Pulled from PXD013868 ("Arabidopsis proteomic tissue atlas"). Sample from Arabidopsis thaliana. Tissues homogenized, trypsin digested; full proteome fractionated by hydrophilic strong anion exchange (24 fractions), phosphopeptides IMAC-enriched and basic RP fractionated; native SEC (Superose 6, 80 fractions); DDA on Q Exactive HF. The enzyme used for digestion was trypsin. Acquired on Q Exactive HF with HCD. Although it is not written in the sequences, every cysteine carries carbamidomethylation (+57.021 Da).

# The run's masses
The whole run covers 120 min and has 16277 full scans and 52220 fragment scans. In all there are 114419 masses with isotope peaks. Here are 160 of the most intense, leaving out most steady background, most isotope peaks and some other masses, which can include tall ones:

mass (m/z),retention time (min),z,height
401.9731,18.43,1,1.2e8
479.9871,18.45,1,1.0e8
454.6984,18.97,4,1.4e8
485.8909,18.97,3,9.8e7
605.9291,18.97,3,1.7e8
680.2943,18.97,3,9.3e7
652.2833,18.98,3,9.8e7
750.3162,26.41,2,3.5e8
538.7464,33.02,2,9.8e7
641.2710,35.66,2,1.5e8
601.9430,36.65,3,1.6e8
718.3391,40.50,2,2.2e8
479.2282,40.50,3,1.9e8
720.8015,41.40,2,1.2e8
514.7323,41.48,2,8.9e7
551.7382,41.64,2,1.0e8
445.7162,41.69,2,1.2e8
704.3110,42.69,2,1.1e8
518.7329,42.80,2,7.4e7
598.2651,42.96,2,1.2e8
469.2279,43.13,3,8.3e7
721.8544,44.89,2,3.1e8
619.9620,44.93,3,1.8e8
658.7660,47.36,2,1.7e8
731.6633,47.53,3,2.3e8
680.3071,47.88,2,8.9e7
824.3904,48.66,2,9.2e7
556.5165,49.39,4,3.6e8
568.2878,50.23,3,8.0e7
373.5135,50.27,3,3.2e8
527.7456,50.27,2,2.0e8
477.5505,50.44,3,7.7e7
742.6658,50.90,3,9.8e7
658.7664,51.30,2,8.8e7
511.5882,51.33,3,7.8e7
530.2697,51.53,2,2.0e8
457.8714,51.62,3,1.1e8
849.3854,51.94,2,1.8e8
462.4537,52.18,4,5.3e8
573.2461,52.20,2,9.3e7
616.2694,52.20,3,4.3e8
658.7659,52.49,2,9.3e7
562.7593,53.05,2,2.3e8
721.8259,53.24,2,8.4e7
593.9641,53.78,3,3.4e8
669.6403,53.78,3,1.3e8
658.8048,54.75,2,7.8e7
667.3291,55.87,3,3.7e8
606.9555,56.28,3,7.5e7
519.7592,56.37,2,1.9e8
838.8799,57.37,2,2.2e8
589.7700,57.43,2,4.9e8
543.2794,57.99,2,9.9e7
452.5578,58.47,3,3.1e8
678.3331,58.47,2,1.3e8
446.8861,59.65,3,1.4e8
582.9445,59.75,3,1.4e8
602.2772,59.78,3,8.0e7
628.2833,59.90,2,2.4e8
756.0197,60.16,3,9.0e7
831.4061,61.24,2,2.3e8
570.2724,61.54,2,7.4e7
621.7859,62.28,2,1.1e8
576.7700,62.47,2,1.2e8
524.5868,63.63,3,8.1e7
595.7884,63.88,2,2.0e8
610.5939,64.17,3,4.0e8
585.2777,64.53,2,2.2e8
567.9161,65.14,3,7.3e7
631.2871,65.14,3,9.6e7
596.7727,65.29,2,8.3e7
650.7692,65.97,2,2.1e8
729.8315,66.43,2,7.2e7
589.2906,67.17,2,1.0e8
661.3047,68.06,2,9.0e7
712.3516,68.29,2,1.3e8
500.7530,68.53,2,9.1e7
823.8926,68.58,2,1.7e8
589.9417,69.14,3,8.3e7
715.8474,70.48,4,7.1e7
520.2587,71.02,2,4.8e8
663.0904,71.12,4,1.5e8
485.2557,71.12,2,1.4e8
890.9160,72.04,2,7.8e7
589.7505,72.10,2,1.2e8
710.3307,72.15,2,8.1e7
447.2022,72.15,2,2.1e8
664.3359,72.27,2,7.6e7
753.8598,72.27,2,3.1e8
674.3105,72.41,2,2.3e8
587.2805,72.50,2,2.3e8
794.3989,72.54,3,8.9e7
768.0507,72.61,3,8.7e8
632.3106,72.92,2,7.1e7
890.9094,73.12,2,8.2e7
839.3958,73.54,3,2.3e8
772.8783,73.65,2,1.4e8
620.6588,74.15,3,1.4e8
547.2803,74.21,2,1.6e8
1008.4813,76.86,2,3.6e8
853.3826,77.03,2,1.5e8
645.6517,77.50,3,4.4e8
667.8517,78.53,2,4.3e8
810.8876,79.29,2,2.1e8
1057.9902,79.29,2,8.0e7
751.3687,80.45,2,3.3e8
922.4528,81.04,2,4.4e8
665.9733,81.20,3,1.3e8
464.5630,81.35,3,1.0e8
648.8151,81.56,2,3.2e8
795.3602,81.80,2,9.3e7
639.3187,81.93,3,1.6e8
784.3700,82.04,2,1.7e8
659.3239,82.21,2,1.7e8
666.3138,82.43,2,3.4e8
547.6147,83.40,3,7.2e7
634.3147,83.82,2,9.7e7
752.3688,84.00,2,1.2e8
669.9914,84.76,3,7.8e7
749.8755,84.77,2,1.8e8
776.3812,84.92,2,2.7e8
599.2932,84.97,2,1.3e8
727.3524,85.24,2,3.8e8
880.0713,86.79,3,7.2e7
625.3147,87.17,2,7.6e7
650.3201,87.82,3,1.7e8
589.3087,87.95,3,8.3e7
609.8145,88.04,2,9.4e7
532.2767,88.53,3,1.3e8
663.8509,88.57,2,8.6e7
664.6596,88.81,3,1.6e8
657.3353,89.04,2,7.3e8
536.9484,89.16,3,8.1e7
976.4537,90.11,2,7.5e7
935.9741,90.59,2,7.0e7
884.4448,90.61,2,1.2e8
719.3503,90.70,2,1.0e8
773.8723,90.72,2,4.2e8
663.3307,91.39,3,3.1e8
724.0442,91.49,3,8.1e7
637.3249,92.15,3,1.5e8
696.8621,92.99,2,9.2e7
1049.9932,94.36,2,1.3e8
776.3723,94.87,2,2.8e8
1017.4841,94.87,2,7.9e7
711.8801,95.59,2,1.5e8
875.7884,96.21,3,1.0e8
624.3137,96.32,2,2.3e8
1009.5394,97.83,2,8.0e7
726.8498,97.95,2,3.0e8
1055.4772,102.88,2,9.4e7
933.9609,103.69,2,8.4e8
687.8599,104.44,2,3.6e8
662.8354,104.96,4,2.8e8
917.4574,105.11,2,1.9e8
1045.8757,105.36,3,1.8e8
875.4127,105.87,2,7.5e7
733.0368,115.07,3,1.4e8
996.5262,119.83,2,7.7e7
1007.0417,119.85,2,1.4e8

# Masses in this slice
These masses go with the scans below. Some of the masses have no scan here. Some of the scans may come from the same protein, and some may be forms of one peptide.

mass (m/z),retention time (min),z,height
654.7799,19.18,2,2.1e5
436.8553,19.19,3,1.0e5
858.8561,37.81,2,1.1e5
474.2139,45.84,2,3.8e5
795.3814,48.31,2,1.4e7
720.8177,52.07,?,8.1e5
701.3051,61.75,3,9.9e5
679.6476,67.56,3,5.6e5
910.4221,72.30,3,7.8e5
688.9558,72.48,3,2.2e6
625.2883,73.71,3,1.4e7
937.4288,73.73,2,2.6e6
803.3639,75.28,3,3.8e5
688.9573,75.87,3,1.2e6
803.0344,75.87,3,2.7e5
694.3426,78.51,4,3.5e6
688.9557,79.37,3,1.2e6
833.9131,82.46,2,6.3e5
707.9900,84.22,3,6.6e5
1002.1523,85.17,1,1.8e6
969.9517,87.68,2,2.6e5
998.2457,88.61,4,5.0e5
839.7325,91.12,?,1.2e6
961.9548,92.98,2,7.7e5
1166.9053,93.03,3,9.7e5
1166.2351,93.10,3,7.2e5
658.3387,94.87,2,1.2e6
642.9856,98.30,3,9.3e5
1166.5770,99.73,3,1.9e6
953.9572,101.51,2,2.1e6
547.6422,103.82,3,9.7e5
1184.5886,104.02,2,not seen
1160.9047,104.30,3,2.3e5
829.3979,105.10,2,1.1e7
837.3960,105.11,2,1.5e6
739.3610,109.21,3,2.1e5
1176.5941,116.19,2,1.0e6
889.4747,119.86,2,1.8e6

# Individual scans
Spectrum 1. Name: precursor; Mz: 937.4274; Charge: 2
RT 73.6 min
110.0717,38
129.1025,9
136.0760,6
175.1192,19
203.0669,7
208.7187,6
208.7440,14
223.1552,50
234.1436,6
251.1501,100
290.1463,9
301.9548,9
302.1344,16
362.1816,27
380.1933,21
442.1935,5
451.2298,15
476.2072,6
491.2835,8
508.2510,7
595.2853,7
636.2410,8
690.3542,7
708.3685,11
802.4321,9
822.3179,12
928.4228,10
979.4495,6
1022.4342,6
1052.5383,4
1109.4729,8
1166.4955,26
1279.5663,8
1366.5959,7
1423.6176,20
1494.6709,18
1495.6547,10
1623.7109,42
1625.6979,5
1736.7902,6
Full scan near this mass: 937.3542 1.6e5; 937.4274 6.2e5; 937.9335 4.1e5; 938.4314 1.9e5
Candidate sequences:
  HLEAGSLGSSLWCGEDR - 0.99
Interpreted peaks: b2 251.1501, a2 223.1552, y15 1623.7109, H immonium 110.0717, b3-H2O 362.1816, y10 1166.4955, b3 380.1933, y13 1423.6176, y1 175.1192, y14 1494.6709, b4 451.2298, y6 822.3179, b7 708.3685, parent-H2O^2+ 928.4228, y2 290.1463, y5 636.2410, y9 1109.4729, y11 1279.5663, b5 508.2510, b7-H2O 690.3542, y12 1366.5959, b6 595.2853, y8 1022.4342, y4 476.2072, y16 1736.7902, b11 1052.5383

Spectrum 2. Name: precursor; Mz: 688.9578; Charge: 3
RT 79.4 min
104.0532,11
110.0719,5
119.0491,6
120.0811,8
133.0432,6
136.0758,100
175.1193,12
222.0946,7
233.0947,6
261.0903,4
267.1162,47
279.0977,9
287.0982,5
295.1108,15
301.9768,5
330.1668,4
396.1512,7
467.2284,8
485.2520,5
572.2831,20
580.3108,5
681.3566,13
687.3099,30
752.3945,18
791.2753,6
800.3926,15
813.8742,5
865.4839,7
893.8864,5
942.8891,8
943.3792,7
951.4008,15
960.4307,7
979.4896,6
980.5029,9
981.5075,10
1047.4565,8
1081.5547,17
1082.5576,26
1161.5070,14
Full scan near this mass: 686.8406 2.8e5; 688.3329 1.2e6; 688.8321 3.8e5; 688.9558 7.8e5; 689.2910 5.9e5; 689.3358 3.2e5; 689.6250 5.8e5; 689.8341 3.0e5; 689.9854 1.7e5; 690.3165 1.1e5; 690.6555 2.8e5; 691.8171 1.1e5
Candidate sequences:
  YN[+0.9840]CTNHINSCIDSYFR - 0.99
Interpreted peaks: Y immonium 136.0758, y5 687.3099, y4 572.2831, y15^2+ 951.4008, y6 800.3926, y9 1161.5070, y1 175.1193, b2 279.0977, y8 1047.4565, F immonium 120.0811, y15-NH3^2+ 942.8891, y7 960.4307, C(cam) immonium 133.0432, b6 791.2753, H immonium 110.0719, y13^2+ 813.8742, y3 485.2520, y14^2+ 893.8864, b2-H2O 261.0903

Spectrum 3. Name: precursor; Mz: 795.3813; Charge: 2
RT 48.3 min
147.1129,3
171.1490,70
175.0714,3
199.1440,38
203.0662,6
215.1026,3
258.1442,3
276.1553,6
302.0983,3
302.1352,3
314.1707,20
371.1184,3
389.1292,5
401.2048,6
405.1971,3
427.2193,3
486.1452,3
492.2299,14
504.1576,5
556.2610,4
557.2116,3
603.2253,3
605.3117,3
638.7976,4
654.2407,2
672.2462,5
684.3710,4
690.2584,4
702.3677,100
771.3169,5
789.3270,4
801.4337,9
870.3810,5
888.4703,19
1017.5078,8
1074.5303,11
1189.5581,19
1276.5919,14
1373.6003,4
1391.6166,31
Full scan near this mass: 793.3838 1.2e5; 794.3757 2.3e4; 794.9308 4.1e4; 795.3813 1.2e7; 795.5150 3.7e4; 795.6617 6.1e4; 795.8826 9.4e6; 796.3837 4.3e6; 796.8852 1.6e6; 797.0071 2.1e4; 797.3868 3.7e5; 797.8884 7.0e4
Candidate sequences:
  VVDSN[+0.9840]GESVPLSEEK - 0.99
Interpreted peaks: y6 702.3677, a2 171.1490, b2 199.1440, y13 1391.6166, b3 314.1707, y8 888.4703, y11 1189.5581, y12 1276.5919, y4 492.2299, y10 1074.5303, y7 801.4337, y9 1017.5078, int. DS 203.0662, y2 276.1553, b4 401.2048, int. SN[+0.9840]GE 389.1292, b8-H2O 771.3169, b9-H2O 870.3810, y13-H2O 1373.6003, int. PLSEE 556.2610, b8 789.3270, y12^2+ 638.7976, int. VDS 302.1352, y3 405.1971, int. N[+0.9840]GE 302.0983, int. VD 215.1026, int. PLSE 427.2193, y5 605.3117, int. DS-CO 175.0714, y2-H2O 258.1442, y1 147.1129

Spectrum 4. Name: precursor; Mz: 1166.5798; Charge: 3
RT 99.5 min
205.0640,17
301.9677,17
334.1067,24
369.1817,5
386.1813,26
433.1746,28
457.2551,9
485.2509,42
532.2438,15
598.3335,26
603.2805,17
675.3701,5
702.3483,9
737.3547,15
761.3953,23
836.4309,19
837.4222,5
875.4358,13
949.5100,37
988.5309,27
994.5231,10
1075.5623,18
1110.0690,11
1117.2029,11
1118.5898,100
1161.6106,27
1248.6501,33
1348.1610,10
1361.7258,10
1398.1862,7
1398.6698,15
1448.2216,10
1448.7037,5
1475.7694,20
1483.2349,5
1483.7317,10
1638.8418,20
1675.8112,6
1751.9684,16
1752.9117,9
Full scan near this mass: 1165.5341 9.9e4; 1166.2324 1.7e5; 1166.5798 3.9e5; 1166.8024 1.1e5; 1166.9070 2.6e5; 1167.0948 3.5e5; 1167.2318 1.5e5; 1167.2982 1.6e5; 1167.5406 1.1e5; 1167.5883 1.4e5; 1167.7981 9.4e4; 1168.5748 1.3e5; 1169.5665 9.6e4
Candidate sequences:
  M[+15.9949]GEVVAVTGDGTN[+0.9840]DAPALHEADIGLAMGIAGTEVAK - 0.50
  M[+15.9949]GEVVAVTGDGTNDAPALHEADIGLAMGIAGTEVAK via the M+1 peak - 0.40
Interpreted peaks (top candidate): b4 433.1746, b3 334.1067, b2 205.0640, b6 603.2805, y29^2+ 1398.6698, b5 532.2438, y31^2+ 1483.7317, b7 702.3483, y35^2+ 1675.8112, y7 675.3701

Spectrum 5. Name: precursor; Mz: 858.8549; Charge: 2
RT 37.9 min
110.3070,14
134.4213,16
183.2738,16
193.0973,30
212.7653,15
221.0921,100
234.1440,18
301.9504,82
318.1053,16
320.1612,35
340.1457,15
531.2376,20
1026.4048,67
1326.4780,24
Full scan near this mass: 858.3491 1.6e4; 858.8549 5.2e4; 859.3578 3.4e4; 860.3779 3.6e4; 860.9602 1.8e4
Candidate sequences:
  GYVANGEGDSETGDMSK - 0.90
Interpreted peaks: b2 221.0921, y10 1026.4048, b3 320.1612, a2 193.0973, y2 234.1440

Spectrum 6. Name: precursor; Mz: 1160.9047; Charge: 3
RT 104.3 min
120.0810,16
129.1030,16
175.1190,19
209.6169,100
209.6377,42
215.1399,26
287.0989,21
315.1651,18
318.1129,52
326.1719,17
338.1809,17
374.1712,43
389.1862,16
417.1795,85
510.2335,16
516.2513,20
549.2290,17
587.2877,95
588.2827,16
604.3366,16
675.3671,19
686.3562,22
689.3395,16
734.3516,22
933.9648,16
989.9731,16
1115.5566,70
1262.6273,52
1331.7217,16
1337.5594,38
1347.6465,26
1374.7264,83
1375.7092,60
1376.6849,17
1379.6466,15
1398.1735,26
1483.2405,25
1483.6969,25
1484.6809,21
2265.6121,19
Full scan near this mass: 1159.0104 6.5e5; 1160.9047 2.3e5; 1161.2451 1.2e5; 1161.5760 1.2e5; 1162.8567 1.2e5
Candidate sequences:
  MGEVVAVTGDGTNDAPALHEADIGLAMGIAGTEVAK - 0.60
  other - 0.40
Interpreted peaks: b6 587.2877, b4 417.1795, b3 318.1129, y28^2+ 1347.6465, y29^2+ 1398.1735, y31^2+ 1483.2405, b7 686.3562, b5 516.2513, y7 675.3671, y7^2+ 338.1809, a4 389.1862, y6 604.3366, y1-H2O 129.1030

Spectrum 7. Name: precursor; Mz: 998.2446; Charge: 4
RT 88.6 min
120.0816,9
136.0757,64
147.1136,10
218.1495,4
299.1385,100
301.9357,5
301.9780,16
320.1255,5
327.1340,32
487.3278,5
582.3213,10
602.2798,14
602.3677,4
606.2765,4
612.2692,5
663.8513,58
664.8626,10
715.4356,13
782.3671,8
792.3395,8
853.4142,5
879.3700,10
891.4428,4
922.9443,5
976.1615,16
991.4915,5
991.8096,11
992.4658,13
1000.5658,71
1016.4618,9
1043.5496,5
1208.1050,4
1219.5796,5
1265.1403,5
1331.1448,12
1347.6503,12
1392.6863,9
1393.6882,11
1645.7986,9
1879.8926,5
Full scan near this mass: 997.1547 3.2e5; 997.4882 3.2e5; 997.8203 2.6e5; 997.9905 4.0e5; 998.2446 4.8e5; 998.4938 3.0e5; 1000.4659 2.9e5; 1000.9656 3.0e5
Candidate sequences: no peptide assigned

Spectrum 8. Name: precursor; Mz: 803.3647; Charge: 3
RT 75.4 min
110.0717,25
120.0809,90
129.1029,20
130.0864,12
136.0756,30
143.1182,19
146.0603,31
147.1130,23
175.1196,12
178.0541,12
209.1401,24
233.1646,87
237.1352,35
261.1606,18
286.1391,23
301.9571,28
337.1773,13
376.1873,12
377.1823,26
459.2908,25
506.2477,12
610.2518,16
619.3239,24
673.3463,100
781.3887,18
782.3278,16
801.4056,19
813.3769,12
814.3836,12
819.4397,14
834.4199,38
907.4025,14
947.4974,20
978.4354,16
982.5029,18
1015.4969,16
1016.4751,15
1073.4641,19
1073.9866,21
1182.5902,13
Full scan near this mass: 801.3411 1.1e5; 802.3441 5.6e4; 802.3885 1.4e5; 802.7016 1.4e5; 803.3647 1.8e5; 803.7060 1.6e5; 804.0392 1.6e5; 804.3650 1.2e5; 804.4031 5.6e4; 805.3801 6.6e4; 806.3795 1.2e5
Candidate sequences:
  FLDGEEM[+15.9949]SDLAAEYSICPSKK via the M+2 peak - 0.90
Interpreted peaks: F immonium 120.0809, a2 233.1646, Y immonium 136.0756, y4 459.2908, y5 619.3239, y1 147.1130, int. LDG 286.1391, y1-H2O 129.1029, y19^2+ 1073.4641, b2 261.1606, y8 982.5029, y17-H2O^2+ 978.4354, y7 819.4397, y10 1182.5902, b3 376.1873, y1-NH3 130.0864

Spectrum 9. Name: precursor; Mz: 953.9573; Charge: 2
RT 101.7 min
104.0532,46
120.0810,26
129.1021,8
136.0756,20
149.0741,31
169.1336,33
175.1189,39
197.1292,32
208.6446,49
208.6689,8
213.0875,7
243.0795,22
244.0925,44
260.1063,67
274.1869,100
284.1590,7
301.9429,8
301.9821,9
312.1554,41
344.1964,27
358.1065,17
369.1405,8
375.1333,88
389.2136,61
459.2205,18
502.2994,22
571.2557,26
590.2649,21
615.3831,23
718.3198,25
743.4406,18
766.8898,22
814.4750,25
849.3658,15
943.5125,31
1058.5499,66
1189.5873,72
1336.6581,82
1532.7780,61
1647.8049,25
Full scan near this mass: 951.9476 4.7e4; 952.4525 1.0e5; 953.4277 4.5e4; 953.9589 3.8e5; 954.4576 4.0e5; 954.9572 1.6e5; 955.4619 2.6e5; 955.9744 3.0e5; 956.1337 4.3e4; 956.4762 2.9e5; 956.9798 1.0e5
Candidate sequences:
  MQDPVFMDEAQLIDVR - 0.99
Interpreted peaks: y2 274.1869, b3 375.1333, y11 1336.6581, y10 1189.5873, b2 260.1063, y9 1058.5499, y13 1532.7780, y3 389.2136, M immonium 104.0532, int. QD 244.0925, int. DPV 312.1554, y1 175.1189, int. PV-CO 169.1336, int. PV 197.1292, y8 943.5125, int. PVF 344.1964, F immonium 120.0810, b5 571.2557, b6 718.3198, y7 814.4750, y14 1647.8049, y5 615.3831, b2-NH3 243.0795, y13^2+ 766.8898, y4 502.2994, int. PVFMD 590.2649, y6 743.4406, int. DPVF 459.2205, b3-NH3 358.1065, b7 849.3658, int. DP 213.0875

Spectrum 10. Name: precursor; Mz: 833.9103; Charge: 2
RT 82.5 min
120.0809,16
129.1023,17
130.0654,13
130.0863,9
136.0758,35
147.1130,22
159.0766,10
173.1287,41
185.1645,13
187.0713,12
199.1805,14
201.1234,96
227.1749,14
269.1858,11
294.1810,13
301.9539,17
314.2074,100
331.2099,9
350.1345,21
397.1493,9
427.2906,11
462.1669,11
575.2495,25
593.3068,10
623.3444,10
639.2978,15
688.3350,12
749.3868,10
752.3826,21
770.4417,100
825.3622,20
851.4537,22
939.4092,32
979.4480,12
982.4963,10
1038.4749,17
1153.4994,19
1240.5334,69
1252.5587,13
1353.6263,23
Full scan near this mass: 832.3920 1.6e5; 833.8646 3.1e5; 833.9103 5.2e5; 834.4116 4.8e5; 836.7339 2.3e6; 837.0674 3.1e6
Candidate sequences:
  SLLLSDVNGESFEEK - 0.99
Interpreted peaks: b3 314.2074, b2 201.1234, y11 1240.5334, a2 173.1287, y8 939.4092, y12 1353.6263, y1 147.1130, y7 825.3622, y10 1153.4994, y9 1038.4749, y1-H2O 129.1023, F immonium 120.0809, y5 639.2978, int. LL 227.1749, int. LL-CO 199.1805, int. GE 187.0713, b4 427.2906, int. GE-CO 159.0766, y1-NH3 130.0863

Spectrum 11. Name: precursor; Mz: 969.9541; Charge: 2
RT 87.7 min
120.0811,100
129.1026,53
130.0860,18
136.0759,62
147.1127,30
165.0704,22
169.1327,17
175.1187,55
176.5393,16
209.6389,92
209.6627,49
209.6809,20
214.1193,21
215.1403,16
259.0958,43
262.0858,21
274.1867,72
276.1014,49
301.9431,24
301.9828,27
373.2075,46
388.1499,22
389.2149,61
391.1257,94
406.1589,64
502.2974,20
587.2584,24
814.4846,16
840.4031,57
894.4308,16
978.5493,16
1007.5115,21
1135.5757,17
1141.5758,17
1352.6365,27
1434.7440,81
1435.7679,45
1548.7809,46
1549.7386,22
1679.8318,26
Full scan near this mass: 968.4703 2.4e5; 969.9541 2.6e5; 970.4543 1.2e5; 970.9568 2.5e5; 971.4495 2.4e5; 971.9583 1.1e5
Relative to scan 9, the neutral mass is about 31.99 Da heavier. The peaks in common include scan 9's y1, y2, y3, y4 and y7.
Candidate sequences:
  M[+15.9949]QDPVFM[+15.9949]DEAQLIDVR - 0.99
Interpreted peaks: F immonium 120.0811, b3 391.1257, y2 274.1867, y3 389.2149, y1 175.1187, b2 276.1014, y13 1548.7809, y11 1352.6365, b5 587.2584, y4 502.2974, y7 814.4846

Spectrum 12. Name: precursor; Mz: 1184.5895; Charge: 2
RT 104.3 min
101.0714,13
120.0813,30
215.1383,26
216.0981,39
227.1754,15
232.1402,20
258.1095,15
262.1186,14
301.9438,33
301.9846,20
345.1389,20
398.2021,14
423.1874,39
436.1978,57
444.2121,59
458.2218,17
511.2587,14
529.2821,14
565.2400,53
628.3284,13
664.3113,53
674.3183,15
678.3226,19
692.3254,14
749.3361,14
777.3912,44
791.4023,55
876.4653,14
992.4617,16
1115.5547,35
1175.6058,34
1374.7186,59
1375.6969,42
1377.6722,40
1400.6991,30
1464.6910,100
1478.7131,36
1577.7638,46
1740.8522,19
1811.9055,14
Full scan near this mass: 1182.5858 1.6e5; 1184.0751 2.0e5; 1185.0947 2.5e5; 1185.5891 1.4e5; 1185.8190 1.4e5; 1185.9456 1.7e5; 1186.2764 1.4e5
Candidate sequences:
  VSQELAYLSSDADLVIVEGM[+15.9949]GR - 0.99
Interpreted peaks: y14 1464.6910, b4 444.2121, y4 436.1978, b7 791.4023, y5 565.2400, y6 664.3113, y15 1577.7638, y7 777.3912, y13 1377.6722, int. SQ 216.0981, y11 1175.6058, y14-CH4SO 1400.6991, y2 232.1402, int. SQE 345.1389, y16 1740.8522, int. SQEL 458.2218, int. QE 258.1095, y8 876.4653, y17 1811.9055, Q immonium 101.0714, b6 628.3284

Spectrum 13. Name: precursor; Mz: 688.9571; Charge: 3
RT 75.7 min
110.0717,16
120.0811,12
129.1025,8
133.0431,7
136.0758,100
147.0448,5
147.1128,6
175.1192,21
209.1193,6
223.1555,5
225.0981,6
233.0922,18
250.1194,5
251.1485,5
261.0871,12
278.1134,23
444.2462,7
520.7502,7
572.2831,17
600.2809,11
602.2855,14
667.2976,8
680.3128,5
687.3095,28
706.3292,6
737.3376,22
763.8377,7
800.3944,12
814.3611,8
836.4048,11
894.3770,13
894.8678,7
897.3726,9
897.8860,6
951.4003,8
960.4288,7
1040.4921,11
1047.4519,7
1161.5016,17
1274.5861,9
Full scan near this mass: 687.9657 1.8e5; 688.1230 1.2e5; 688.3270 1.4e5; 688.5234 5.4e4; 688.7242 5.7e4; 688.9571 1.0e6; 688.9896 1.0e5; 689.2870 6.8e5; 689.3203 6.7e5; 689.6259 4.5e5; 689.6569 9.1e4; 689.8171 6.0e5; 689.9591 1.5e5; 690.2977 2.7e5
The same precursor as scan 2, but 4 min earlier. A modification may sit on another residue here, which would move the fragments between the two sites. The peaks in common include that scan's y1, y4, y5, y6, y7, y8, y9 and y15^2+.
Candidate sequences:
  YNCTN[+0.9840]HINSCIDSYFR - 0.99
Interpreted peaks: Y immonium 136.0758, y5 687.3095, b2 278.1134, y1 175.1192, y9 1161.5016, y4 572.2831, H immonium 110.0717, y14^2+ 894.3770, b2-NH3 261.0871, y6 800.3944, F immonium 120.0811, y10 1274.5861, y15^2+ 951.4003, y13^2+ 814.3611, y12^2+ 763.8377, y8 1047.4519, C(cam) immonium 133.0431, y7 960.4288, y11^2+ 706.3292, int. HI 251.1485, int. HI-CO 223.1555, a2 250.1194

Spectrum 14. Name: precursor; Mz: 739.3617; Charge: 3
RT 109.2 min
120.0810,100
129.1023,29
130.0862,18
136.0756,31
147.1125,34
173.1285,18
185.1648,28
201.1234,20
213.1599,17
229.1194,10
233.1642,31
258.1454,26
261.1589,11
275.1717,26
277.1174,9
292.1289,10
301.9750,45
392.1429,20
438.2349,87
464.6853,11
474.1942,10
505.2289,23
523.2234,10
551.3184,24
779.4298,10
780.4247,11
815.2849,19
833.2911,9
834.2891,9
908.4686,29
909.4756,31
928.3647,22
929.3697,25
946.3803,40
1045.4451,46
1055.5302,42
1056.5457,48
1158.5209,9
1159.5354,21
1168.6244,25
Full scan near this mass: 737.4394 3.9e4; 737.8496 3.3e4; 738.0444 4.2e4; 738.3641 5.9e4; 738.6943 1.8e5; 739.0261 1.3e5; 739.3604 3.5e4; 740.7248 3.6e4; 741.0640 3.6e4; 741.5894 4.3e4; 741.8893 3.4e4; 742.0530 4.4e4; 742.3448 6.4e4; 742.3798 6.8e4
Candidate sequences:
  M[+15.9949]CHAETSLVLFEDLIYQK via the M+3 peak - 0.98
Interpreted peaks: F immonium 120.0810, y3 438.2349, b9 1045.4451, y8 1055.5302, b8 946.3803, y1 147.1125, Y immonium 136.0756, y7 iso1 909.4756, int. LF-CO 233.1642, y1-H2O 129.1023, y7 908.4686, int. LV-CO 185.1648, y2-NH3 258.1454, y2 275.1717, y9 1168.6244, b8-H2O iso1 929.3697, y4 551.3184, int. LFED 505.2289, b8-H2O 928.3647, int. FED 392.1429, int. SL 201.1234, b7-H2O 815.2849, int. SL-CO 173.1285, y1-NH3 130.0862, int. LV 213.1599, b8-H2O^2+ 464.6853, int. LF 261.1589, int. YQ 292.1289, b9^2+ 523.2234, y6 779.4298, int. DL 229.1194, b7 iso1 834.2891, int. FE 277.1174, b7 833.2911, b10 1158.5209

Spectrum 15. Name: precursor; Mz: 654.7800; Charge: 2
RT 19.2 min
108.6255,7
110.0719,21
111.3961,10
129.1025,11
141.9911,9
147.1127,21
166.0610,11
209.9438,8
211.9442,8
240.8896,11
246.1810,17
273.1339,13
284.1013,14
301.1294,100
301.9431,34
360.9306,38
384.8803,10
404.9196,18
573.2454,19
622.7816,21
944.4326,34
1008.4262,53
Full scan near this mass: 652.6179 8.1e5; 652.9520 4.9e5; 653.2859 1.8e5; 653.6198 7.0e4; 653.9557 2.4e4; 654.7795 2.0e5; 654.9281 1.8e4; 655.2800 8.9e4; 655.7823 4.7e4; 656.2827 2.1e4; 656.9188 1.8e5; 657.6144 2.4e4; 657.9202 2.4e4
Candidate sequences:
  YHDM[+15.9949]NQEEVK - 0.90
Interpreted peaks: b2 301.1294, y8 1008.4262, y8-CH4SO 944.4326, parent-CH4SO^2+ 622.7816, y1 147.1127, H immonium 110.0719, y9^2+ 573.2454, y2 246.1810, a2 273.1339, y1-H2O 129.1025

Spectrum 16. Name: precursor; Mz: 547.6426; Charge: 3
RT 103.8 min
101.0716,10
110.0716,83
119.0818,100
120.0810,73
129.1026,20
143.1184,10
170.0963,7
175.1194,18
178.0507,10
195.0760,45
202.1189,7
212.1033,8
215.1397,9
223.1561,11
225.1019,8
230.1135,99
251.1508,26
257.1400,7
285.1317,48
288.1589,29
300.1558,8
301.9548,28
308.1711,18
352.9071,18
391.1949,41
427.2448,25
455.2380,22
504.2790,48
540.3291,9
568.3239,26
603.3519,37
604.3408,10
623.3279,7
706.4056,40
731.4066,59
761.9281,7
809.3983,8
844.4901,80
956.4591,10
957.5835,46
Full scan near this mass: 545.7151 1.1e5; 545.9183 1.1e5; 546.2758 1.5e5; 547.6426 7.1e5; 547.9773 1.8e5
Candidate sequences:
  TQFGLHLLQVLSER - 0.99
Interpreted peaks: b2 230.1135, H immonium 110.0716, y7 844.4901, F immonium 120.0810, y6 731.4066, y4 504.2790, y8 957.5835, y3 391.1949, y12^2+ 706.4056, y5 603.3519, int. LH 251.1508, int. FGLH 455.2380, int. GLH 308.1711, y1 175.1194, int. LH-CO 223.1561, Q immonium 101.0716, b2-H2O 212.1033, y13-NH3^2+ 761.9281, a2 202.1189

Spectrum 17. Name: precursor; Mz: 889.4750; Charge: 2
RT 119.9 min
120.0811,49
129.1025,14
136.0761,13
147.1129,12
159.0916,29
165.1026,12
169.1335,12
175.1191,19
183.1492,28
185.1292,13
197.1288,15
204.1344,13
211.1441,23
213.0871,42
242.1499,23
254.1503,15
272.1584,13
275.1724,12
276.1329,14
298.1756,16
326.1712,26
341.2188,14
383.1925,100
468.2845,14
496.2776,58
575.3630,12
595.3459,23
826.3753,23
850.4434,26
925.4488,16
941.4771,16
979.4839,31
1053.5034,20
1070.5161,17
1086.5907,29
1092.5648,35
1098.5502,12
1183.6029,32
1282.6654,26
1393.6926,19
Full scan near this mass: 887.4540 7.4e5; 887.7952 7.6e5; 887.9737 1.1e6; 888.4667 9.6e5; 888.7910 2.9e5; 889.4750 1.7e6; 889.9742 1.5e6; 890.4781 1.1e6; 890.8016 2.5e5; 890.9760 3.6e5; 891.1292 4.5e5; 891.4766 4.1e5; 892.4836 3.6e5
Candidate sequences:
  IASISDVIEGFASEALR - 0.90
Interpreted peaks: F immonium 120.0811, y10 1092.5648, y9 979.4839, y8 850.4434, y13 1393.6926, y1 175.1191, b3-H2O 254.1503, int. GFA 276.1329, b2 185.1292, b3 272.1584

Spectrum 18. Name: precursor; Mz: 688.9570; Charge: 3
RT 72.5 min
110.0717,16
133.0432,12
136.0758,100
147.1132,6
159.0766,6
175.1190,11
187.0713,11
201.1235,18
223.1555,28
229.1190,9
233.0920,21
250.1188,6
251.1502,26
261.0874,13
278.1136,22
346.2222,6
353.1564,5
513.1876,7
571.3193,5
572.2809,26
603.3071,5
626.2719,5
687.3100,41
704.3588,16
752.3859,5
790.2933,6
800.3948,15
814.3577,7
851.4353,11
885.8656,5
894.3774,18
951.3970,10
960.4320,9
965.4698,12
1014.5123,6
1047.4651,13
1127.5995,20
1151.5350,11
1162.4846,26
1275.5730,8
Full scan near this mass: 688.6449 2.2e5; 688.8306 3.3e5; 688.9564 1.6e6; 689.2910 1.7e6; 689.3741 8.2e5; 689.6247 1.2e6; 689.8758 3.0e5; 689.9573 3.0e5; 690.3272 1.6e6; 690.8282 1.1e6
Same precursor as scan 13, but 3 min earlier. A modification may sit on another residue here, which would move the fragments between the two sites. Recurring here: scan 13's y4, y5, y6, y7, y8, y13^2+, y14^2+ and y15^2+.
Candidate sequences:
  YNCTNHIN[+0.9840]SCIDSYFR - 0.99
Interpreted peaks: Y immonium 136.0758, y5 687.3100, int. HI-CO 223.1555, y4 572.2809, y9 1162.4846, int. HI 251.1502, b2 278.1136, int. IN[+0.9840]-CO 201.1235, y14^2+ 894.3774, H immonium 110.0717, y6 800.3948, b2-NH3 261.0874, y8 1047.4651, C(cam) immonium 133.0432, y1 175.1190, y15^2+ 951.3970, int. IN[+0.9840] 229.1190, y7 960.4320, y10 1275.5730, int. CTNH 513.1876, y13^2+ 814.3577, b6 790.2933, a2 250.1188, y14-NH3^2+ 885.8656, int. TNH 353.1564

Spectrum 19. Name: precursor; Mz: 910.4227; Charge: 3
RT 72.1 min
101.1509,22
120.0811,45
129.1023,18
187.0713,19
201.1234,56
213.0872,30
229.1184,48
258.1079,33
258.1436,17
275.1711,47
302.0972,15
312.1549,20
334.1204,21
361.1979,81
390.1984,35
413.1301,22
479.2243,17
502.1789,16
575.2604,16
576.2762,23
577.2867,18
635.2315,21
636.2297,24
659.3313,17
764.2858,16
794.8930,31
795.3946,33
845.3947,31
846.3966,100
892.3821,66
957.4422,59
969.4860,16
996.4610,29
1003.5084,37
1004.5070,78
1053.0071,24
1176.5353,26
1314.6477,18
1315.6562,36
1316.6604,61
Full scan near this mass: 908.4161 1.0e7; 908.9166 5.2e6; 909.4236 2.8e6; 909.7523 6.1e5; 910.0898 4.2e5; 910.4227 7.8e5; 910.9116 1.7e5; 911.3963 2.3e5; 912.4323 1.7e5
Candidate sequences:
  EVFSCLDTADPDYKKPPSAEDWR via the M+3 peak - 0.60
  other - 0.40
Interpreted peaks: y2 361.1979, y8 957.4422, a2 201.1234, b2 229.1184, F immonium 120.0811, y13^2+ iso1 795.3946, y13^2+ 794.8930, y8^2+ 479.2243

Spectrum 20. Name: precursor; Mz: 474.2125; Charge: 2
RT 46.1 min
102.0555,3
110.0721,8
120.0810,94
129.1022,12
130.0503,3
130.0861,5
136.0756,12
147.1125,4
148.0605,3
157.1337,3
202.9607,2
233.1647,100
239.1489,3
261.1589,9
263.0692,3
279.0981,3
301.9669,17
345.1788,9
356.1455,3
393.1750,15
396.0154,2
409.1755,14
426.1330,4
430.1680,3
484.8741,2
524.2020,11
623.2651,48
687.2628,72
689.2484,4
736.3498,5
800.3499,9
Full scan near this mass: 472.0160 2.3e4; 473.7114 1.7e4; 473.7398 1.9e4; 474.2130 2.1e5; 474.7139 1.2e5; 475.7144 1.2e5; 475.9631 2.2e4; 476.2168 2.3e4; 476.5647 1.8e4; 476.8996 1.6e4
Candidate sequences:
  FIYDM[+15.9949]DK - 0.99
Interpreted peaks: a2 233.1647, F immonium 120.0810, y5 687.2628, y5-CH4SO 623.2651, y3 409.1755, y1-H2O 129.1022, Y immonium 136.0756, y4 524.2020, y6 800.3499, b2 261.1589, y3-CH4SO 345.1788, y6-CH4SO 736.3498, y1-NH3 130.0861, y1 147.1125, int. YDM[+15.9949] 426.1330, int. YD 279.0981, int. DM[+15.9949] 263.0692

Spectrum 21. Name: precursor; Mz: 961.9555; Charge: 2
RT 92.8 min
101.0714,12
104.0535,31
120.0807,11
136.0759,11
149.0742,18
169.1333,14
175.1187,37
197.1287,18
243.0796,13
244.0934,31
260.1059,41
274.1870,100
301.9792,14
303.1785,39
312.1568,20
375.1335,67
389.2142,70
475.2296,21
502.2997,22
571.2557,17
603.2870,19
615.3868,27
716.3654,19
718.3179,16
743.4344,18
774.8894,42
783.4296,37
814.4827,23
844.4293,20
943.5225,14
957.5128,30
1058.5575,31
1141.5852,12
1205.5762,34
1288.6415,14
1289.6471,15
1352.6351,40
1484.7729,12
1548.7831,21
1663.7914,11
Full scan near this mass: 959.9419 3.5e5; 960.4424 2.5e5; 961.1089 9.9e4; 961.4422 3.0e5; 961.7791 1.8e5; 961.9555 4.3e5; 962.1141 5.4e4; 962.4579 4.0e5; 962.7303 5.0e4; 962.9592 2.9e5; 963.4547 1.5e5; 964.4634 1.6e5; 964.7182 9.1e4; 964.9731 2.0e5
Compared with scan 11, the neutral mass is about 16.00 Da lighter. Shared peaks include scan 11's y1, y2, y3, y4, y7, y11 and y13. Moved by the same mass: that scan's b2 to 260.1059, b3 to 375.1335, b5 to 571.2557.
Candidate sequences:
  MQDPVFM[+15.9949]DEAQLIDVR - 0.99
Interpreted peaks: y2 274.1870, y3 389.2142, b3 375.1335, y13^2+ 774.8894, b2 260.1059, y11 1352.6351, y1 175.1187, y10 1205.5762, int. QD 244.0934, M immonium 104.0535, y9 1058.5575, y5 615.3868, y7 814.4827, y4 502.2997, y13 1548.7831, int. DPV 312.1568, y10^2+ 603.2870, int. PV 197.1287, y6 743.4344, b5 571.2557, b6 718.3179, int. PV-CO 169.1333, y8 943.5225, b2-NH3 243.0796, y13-CH4SO 1484.7729, Q immonium 101.0714, y10-CH4SO 1141.5852, y14 1663.7914, F immonium 120.0807

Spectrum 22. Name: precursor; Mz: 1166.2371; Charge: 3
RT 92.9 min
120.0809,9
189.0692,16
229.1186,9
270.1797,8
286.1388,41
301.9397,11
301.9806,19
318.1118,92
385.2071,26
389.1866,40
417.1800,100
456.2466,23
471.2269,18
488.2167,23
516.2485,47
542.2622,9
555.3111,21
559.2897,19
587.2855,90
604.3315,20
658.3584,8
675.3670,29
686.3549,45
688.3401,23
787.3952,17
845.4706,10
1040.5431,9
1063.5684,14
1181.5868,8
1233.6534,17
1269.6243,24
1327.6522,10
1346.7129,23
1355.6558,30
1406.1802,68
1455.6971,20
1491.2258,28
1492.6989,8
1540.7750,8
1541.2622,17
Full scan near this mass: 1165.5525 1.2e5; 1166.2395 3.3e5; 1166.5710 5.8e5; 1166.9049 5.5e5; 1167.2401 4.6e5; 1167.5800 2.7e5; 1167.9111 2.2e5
Candidate sequences:
  MGEVVAVTGDGTNDAPALHEADIGLAM[+15.9949]GIAGTEVAK - 0.90
Interpreted peaks: b4 417.1800, b3 318.1118, b6 587.2855, y29^2+ 1406.1802, b5 516.2485, b7 686.3549, int. GEV 286.1388, a4 389.1866, y28^2+ 1355.6558, y7 675.3670, y31^2+ 1491.2258, int. GEVV 385.2071, y26^2+ 1269.6243, y6 604.3315, y30^2+ 1455.6971, a6 559.2897, b8 787.3952, y13 1233.6534, b2 189.0692, y9 845.4706, y21^2+ 1040.5431, int. EV 229.1186, y24-H2O^2+ 1181.5868, int. VVA 270.1797, a7 658.3584, y32^2+ 1540.7750

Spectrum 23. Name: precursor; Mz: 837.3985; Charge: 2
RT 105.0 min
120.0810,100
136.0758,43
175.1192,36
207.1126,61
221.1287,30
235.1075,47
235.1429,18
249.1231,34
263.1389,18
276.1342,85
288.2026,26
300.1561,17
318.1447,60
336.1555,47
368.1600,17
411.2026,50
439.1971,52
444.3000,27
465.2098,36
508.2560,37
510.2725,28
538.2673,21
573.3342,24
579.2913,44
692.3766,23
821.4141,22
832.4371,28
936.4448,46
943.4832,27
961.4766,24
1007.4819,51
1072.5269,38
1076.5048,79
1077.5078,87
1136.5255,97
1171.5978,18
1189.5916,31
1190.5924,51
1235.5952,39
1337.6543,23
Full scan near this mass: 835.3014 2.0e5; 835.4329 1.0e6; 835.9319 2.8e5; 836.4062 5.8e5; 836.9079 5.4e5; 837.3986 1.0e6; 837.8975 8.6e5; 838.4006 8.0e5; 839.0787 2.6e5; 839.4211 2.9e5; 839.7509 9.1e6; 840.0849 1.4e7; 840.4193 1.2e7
Candidate sequences:
  AGFYVEADELASM[+15.9949]VR - 0.99
Interpreted peaks: F immonium 120.0810, y10 1136.5255, b3 276.1342, b4 439.1971, y9 1007.4819, a4 411.2026, y8 936.4448, y5 579.2913, Y immonium 136.0758, y11 1235.5952, y10-CH4SO 1072.5269, y4 508.2560, y1 175.1192, a5 510.2725, y9-CH4SO 943.4832, y6 692.3766, y7 821.4141, b5 538.2673, int. YV-CO 235.1429, int. YV 263.1389, y11-CH4SO 1171.5978, int. GFY 368.1600, int. VEA 300.1561

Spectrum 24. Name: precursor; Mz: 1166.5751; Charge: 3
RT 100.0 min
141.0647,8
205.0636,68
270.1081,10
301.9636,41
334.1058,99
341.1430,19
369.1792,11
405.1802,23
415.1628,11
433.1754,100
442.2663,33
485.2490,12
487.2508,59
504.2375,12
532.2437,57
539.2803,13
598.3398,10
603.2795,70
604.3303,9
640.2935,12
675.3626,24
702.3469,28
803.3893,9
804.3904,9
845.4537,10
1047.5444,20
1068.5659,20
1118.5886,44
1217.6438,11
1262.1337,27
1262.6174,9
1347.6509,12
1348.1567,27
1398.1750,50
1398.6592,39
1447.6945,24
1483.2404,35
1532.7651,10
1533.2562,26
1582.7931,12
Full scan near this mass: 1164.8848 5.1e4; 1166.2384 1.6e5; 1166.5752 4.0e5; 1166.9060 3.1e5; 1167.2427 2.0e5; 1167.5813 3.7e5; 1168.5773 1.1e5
Candidate sequences:
  M[+15.9949]GEVVAVTGDGTNDAPALHEADIGLAMGIAGTEVAK via the M+1 peak - 0.90
Interpreted peaks: b4 433.1754, b3 334.1058, b6 603.2795, b2 205.0636, b5 532.2437, y29^2+ 1398.1750, y31^2+ 1483.2404, b7 702.3469, y28^2+ iso1 1348.1567, y32^2+ iso1 1533.2562, y7 675.3626, y30^2+ 1447.6945, a4 405.1802, y11 1047.5444, b6-CH4SO 539.2803, y28^2+ 1347.6509, y13 1217.6438, b4-H2O 415.1628, y32^2+ 1532.7651, b3-CH4SO 270.1081, y6 604.3303, b8 iso1 804.3904, b8 803.3893, b2-CH4SO 141.0647

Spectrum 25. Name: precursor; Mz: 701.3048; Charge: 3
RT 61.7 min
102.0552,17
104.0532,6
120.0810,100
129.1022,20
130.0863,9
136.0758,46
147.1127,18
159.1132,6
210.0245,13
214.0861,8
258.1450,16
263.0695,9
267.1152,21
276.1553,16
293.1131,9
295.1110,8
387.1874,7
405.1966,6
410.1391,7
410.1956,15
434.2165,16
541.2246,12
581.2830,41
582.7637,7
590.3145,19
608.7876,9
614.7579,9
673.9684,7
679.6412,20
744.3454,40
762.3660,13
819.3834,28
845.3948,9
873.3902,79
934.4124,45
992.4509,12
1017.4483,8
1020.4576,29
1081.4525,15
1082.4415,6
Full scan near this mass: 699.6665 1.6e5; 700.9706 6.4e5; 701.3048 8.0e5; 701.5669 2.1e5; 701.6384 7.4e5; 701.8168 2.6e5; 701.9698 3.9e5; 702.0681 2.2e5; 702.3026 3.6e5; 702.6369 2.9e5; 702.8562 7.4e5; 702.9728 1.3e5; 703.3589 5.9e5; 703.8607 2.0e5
Candidate sequences:
  RNYFYEFM[+15.9949]DGGDGKEEK via the M+1 peak - 0.99
Interpreted peaks: F immonium 120.0810, b6 873.3902, Y immonium 136.0758, y9 934.4124, b4 581.2830, b5 744.3454, b7 1020.4576, y8 819.3834, int. FM[+15.9949]-CO 267.1152, y1-H2O 129.1022, parent-CH4SO^3+ 679.6412, y5 590.3145, y1 147.1127, E immonium 102.0552, y2 276.1553, y2-H2O 258.1450, b3 434.2165, y10 1081.4525, y8^2+ 410.1956, y7 762.3660, y10^2+ 541.2246, y1-NH3 130.0863, y11^2+ 614.7579, int. YE 293.1131, a6 845.3948, int. M[+15.9949]D 263.0695, y10-CH4SO 1017.4483, int. FM[+15.9949] 295.1110, int. FM[+15.9949]D 410.1391, y11-CH4SO^2+ 582.7637, y3-H2O 387.1874, M immonium 104.0532, y3 405.1966

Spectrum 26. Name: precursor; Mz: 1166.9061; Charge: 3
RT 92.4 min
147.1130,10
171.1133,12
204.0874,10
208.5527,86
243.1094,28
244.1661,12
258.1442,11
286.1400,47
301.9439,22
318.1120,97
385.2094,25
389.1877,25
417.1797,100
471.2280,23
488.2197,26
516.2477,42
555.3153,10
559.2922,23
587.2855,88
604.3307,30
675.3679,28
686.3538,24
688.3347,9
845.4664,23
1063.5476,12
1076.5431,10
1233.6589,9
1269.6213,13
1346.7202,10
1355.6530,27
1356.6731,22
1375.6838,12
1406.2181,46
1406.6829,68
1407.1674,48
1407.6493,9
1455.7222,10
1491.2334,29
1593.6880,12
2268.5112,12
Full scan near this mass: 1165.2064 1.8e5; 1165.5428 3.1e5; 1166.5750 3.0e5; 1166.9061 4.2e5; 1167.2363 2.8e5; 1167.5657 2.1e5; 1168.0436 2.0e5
Candidate sequences:
  MGEVVAVTGDGTNDAPALHEADIGLAM[+15.9949]GIAGTEVAK via the M+2 peak - 0.90
Interpreted peaks: b4 417.1797, b3 318.1120, b6 587.2855, int. GEV 286.1400, b5 516.2477, y6 604.3307, y31^2+ 1491.2334, y7 675.3679, y28^2+ 1355.6530, int. GEVV 385.2094, a4 389.1877, b7 686.3538, y9 845.4664, a6 559.2922, y26^2+ 1269.6213, y11 1063.5476, int. VA 171.1133, int. VTG 258.1442, y14 1346.7202, y30^2+ 1455.7222, y1 147.1130, y13 1233.6589

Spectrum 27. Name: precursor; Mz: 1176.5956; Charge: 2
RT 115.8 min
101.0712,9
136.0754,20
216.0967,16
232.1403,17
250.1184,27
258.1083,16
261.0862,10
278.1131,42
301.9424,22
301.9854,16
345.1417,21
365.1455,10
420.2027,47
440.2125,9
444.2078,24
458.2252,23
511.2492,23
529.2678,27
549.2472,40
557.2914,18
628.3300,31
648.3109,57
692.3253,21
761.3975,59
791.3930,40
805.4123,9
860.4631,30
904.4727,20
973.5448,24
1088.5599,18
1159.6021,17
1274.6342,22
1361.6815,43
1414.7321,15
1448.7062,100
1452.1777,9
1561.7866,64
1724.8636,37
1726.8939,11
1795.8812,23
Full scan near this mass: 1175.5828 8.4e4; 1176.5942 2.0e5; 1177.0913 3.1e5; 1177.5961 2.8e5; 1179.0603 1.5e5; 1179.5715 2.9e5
Against scan 12, this peptide measures about 15.99 Da lighter. Shared peaks include that scan's b4, b6, b7 and y2. Moved by the same mass: that scan's y4 to 420.2027, y5 to 549.2472, y6 to 648.3109, y7 to 761.3975, y8 to 860.4631.
Candidate sequences:
  VSQELAYLSSDADLVIVEGMGR - 0.99
Interpreted peaks: y14 1448.7062, y15 1561.7866, y7 761.3975, y6 648.3109, y4 420.2027, y13 1361.6815, b7 791.3930, y5 549.2472, y16 1724.8636, b6 628.3300, y8 860.4631, y9 973.5448, b4 444.2078, int. SQEL 458.2252, y17 1795.8812, y12 1274.6342, int. SQE 345.1417, Y immonium 136.0754, b8 904.4727, y10 1088.5599, b5 557.2914, y11 1159.6021, y2 232.1403, int. SQ 216.0967, int. QE 258.1083, Q immonium 101.0712

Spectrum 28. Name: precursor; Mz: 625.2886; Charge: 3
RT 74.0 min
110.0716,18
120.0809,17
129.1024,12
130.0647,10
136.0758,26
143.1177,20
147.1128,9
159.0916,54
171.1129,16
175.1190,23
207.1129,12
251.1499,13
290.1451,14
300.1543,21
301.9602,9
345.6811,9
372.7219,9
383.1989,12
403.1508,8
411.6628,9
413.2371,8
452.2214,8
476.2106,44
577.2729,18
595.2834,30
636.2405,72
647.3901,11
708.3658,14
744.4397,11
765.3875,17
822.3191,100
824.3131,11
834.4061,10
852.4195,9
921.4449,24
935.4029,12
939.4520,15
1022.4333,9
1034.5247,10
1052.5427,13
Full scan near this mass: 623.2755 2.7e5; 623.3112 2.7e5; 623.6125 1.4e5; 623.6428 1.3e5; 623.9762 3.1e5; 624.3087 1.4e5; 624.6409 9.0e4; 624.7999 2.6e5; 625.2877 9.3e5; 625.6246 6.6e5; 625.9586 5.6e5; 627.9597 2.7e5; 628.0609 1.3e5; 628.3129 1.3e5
Same neutral mass as scan 1, in a different charge state and at about the same time. Shared peaks include scan 1's b7, b11, y1, y2, y4, y5, y6 and y8.
Candidate sequences:
  HLEAGSLGSSLWCGEDR - 0.99
Interpreted peaks: y6 822.3191, y5 636.2405, W immonium 159.0916, y4 476.2106, b6 595.2834, b10-H2O 921.4449, y1 175.1190, int. LG-CO 143.1177, H immonium 110.0716, b6-H2O 577.2729, b8 765.3875, int. LG 171.1129, b10 939.4520, y2 290.1451, b7 708.3658, b2 251.1499, b11 1052.5427, y7 935.4029, b8^2+ 383.1989, b11-H2O 1034.5247, b9-H2O 834.4061, y6^2+ 411.6628, b7-H2O^2+ 345.6811, y8 1022.4333, b9 852.4195, y6-NH3^2+ 403.1508

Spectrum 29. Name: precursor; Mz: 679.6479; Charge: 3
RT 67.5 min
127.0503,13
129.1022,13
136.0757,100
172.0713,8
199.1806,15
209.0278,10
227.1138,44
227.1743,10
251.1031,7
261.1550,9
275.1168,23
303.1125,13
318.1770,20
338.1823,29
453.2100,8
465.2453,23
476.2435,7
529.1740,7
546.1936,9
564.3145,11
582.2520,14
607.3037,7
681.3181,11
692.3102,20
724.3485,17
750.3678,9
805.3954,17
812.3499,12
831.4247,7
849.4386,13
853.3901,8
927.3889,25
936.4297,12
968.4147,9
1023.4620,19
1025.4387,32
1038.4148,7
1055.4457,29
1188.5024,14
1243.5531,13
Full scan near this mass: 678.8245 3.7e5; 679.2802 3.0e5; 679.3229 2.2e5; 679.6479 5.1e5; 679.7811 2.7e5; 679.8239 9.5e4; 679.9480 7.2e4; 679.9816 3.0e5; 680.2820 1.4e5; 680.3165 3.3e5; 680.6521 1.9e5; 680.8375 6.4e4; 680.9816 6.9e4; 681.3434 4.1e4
Candidate sequences:
  IEKDYTVYGDECVFGGGK - 0.99
Interpreted peaks: Y immonium 136.0757, y10 1025.4387, y5 465.2453, y4 318.1770, y7 724.3485, y11 1188.5024, b7 849.4386, y1-H2O 129.1022, y6 564.3145, y9 968.4147, y3 261.1550, b6 750.3678, y8 853.3901, int. GGG 172.0713, b7-H2O 831.4247
Likely interfering peptide: IGYSMITDAEEK/2 at m/z 678.82, with y6 692.3102, y7 805.3954, y8 936.4297, y9 1023.4620, y11 1243.5531

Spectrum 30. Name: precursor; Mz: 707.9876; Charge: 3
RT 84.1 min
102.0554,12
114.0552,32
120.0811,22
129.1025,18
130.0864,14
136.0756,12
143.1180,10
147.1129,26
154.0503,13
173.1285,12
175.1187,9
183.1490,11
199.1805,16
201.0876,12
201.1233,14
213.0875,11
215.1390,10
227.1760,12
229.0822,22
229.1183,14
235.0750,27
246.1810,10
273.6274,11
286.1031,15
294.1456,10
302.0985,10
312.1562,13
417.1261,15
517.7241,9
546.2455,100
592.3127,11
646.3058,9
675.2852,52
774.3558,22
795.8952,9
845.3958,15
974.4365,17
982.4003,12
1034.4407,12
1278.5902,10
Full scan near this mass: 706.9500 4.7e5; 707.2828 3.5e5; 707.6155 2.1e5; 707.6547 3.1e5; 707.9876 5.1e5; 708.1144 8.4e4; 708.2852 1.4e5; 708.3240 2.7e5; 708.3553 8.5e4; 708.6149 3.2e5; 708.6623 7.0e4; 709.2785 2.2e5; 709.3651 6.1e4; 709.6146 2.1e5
Candidate sequences:
  SM[+15.9949]VWEHFTIEAVEPNCR via the M+1 peak - 0.98
Interpreted peaks: y4 546.2455, y5 675.2852, b2 235.0750, y6 774.3558, F immonium 120.0811, y8 974.4365, y7 845.3958, int. VE 229.1183, int. VE-CO 201.1233, b8 1034.4407, E immonium 102.0554, int. EA 201.0876, y4^2+ 273.6274, int. TI 215.1390, b8^2+ 517.7241, y1 175.1187

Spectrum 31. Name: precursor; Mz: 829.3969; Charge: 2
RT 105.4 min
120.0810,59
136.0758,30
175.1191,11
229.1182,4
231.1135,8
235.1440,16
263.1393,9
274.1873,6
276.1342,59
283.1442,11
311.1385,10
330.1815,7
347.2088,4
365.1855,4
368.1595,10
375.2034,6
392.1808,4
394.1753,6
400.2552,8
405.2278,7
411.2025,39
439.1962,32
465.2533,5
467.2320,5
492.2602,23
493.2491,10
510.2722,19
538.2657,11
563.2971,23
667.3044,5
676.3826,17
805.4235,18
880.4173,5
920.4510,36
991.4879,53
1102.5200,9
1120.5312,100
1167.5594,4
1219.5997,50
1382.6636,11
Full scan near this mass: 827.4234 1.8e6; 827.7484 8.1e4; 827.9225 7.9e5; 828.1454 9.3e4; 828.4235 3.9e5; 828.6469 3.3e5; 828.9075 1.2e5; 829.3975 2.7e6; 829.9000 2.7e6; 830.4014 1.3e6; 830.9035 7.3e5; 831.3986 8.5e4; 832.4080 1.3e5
Compared with scan 23, this peptide measures about 16.00 Da lighter. Recurring here: scan 23's b3, b4, b5 and y1. Moved by the same mass: scan 23's y4 to 492.2602, y5 to 563.2971, y6 to 676.3826, y7 to 805.4235, y8 to 920.4510.
Candidate sequences:
  AGFYVEADELASMVR - 0.99
Interpreted peaks: y10 1120.5312, b3 276.1342, F immonium 120.0810, y9 991.4879, y11 1219.5997, a4 411.2025, y8 920.4510, b4 439.1962, Y immonium 136.0758, y5 563.2971, y4 492.2602, a5 510.2722, y7 805.4235, y6 676.3826, int. YV-CO 235.1440, y1 175.1191, y12 1382.6636, b5 538.2657, int. FY-CO 283.1442, int. FY 311.1385, int. GFY 368.1595, int. YV 263.1393, y10-H2O 1102.5200, y3 405.2278, y2 274.1873, b6 667.3044, int. GFYV 467.2320, int. YVE 392.1808, int. VE 229.1182

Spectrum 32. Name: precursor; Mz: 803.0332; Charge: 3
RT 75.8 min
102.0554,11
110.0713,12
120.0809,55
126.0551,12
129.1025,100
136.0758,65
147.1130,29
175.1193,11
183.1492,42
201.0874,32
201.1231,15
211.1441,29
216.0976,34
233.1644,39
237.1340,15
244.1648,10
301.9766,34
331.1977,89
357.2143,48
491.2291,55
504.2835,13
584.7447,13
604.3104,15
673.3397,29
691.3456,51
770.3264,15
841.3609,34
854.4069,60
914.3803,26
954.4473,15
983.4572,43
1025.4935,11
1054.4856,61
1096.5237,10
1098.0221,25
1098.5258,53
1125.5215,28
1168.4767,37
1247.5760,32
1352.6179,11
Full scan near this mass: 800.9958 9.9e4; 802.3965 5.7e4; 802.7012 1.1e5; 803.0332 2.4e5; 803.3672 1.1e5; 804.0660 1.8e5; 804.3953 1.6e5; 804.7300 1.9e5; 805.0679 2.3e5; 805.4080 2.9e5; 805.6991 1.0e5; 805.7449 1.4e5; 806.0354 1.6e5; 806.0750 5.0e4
Candidate sequences:
  KFLDGEEM[+15.9949]SDLAAEYSICPSK via the M+1 peak - 0.99
Interpreted peaks: y1-H2O 129.1025, y3 331.1977, Y immonium 136.0758, y9 1054.4856, y7 854.4069, y4 491.2291, F immonium 120.0809, y6 691.3456, y8 983.4572, b10 1168.4767, int. AE 201.0874, y1 147.1130, y6-H2O 673.3397, y10 1125.5215, int. SI 201.1231, y5 604.3104, b4 504.2835, b10^2+ 584.7447, b12 1352.6179, E immonium 102.0554

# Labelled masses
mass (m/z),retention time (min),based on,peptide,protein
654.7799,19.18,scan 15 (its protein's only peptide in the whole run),YHDM[+15.9949]NQEEVK,ABCI10 (rests on one peptide)
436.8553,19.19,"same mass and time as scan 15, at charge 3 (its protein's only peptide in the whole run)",YHDM[+15.9949]NQEEVK,ABCI10 (rests on one peptide)
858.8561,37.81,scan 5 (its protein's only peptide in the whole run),GYVANGEGDSETGDMSK,BIG4 (rests on one peptide)
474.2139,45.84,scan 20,FIYDM[+15.9949]DK,accD
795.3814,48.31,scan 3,VVDSN[+0.9840]GESVPLSEEK,ACA11
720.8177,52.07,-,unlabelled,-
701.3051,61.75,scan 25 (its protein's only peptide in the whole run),RNYFYEFM[+15.9949]DGGDGKEEK via the M+1 peak,At4g16563 (rests on one peptide)
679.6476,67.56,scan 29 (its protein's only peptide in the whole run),IEKDYTVYGDECVFGGGK,URE (rests on one peptide)
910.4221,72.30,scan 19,EVFSCLDTADPDYKKPPSAEDWR via the M+3 peak (uncertain),"HAT, if the peptide is right"
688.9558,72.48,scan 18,YNCTNHIN[+0.9840]SCIDSYFR,accD
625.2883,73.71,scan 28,HLEAGSLGSSLWCGEDR,LKHA4
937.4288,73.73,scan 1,HLEAGSLGSSLWCGEDR,LKHA4
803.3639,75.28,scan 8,FLDGEEM[+15.9949]SDLAAEYSICPSKK via the M+2 peak,At5g19370
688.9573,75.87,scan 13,YNCTN[+0.9840]HINSCIDSYFR,accD
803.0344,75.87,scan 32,KFLDGEEM[+15.9949]SDLAAEYSICPSK via the M+1 peak,At5g19370
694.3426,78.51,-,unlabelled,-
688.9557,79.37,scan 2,YN[+0.9840]CTNHINSCIDSYFR,accD
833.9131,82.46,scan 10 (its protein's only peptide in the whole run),SLLLSDVNGESFEEK,MYOB12 (rests on one peptide)
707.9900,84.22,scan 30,SM[+15.9949]VWEHFTIEAVEPNCR via the M+1 peak,HAT
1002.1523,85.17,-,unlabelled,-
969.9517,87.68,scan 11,M[+15.9949]QDPVFM[+15.9949]DEAQLIDVR,At5g19370
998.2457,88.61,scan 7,unlabelled,-
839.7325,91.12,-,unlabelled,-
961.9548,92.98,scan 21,MQDPVFM[+15.9949]DEAQLIDVR,At5g19370
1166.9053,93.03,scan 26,MGEVVAVTGDGTNDAPALHEADIGLAM[+15.9949]GIAGTEVAK via the M+2 peak,ACA11
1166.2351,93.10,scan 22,MGEVVAVTGDGTNDAPALHEADIGLAM[+15.9949]GIAGTEVAK,ACA11
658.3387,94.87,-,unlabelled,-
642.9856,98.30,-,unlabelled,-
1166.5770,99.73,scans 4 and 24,M[+15.9949]GEVVAVTGDGTNDAPALHEADIGLAMGIAGTEVAK via the M+1 peak,ACA11
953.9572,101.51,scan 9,MQDPVFMDEAQLIDVR,At5g19370
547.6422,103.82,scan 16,TQFGLHLLQVLSER,At5g19370
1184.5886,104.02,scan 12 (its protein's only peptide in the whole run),VSQELAYLSSDADLVIVEGM[+15.9949]GR,At2g17340 (rests on one peptide)
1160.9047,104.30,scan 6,MGEVVAVTGDGTNDAPALHEADIGLAMGIAGTEVAK (uncertain),"ACA11, if the peptide is right"
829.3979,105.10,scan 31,AGFYVEADELASMVR,ACA11
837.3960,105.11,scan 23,AGFYVEADELASM[+15.9949]VR,ACA11
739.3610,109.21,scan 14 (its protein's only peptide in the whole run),M[+15.9949]CHAETSLVLFEDLIYQK via the M+3 peak,MYOB12 (rests on one peptide)
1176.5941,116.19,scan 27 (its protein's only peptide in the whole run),VSQELAYLSSDADLVIVEGMGR,At2g17340 (rests on one peptide)
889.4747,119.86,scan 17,IASISDVIEGFASEALR,ACA11

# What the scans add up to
- Scans 2, 13, 18 and 20: 2 peptides of Acetyl-coenzyme A carboxylase carboxyl transferase subunit beta, chloroplastic (accD, P56765). These scans cover residues 41-47 and 148-163 of its 488 residues.
- Scans 3, 4, 17, 22, 23, 24, 26 and 31: 4 peptides of Putative calcium-transporting ATPase 11, plasma membrane-type (ACA11, Q9M2L4). These scans cover residues 91-105, 585-616 and 737-772 of its 1025 residues. Scan 6 may belong here too.
- Scans 8, 9, 11, 16, 21 and 32: 4 peptides of Rhodanese-like/PpiC domain-containing protein 12, chloroplastic (At5g19370, Q93WI0). These scans cover residues 117-138, 172-185 and 200-215 of its 299 residues.
- Scans 10 and 14: 2 peptides of GTD-binding domain-containing protein (MYOB12, F4KDE6). These scans cover residues 80-97 and 165-179 of its 387 residues.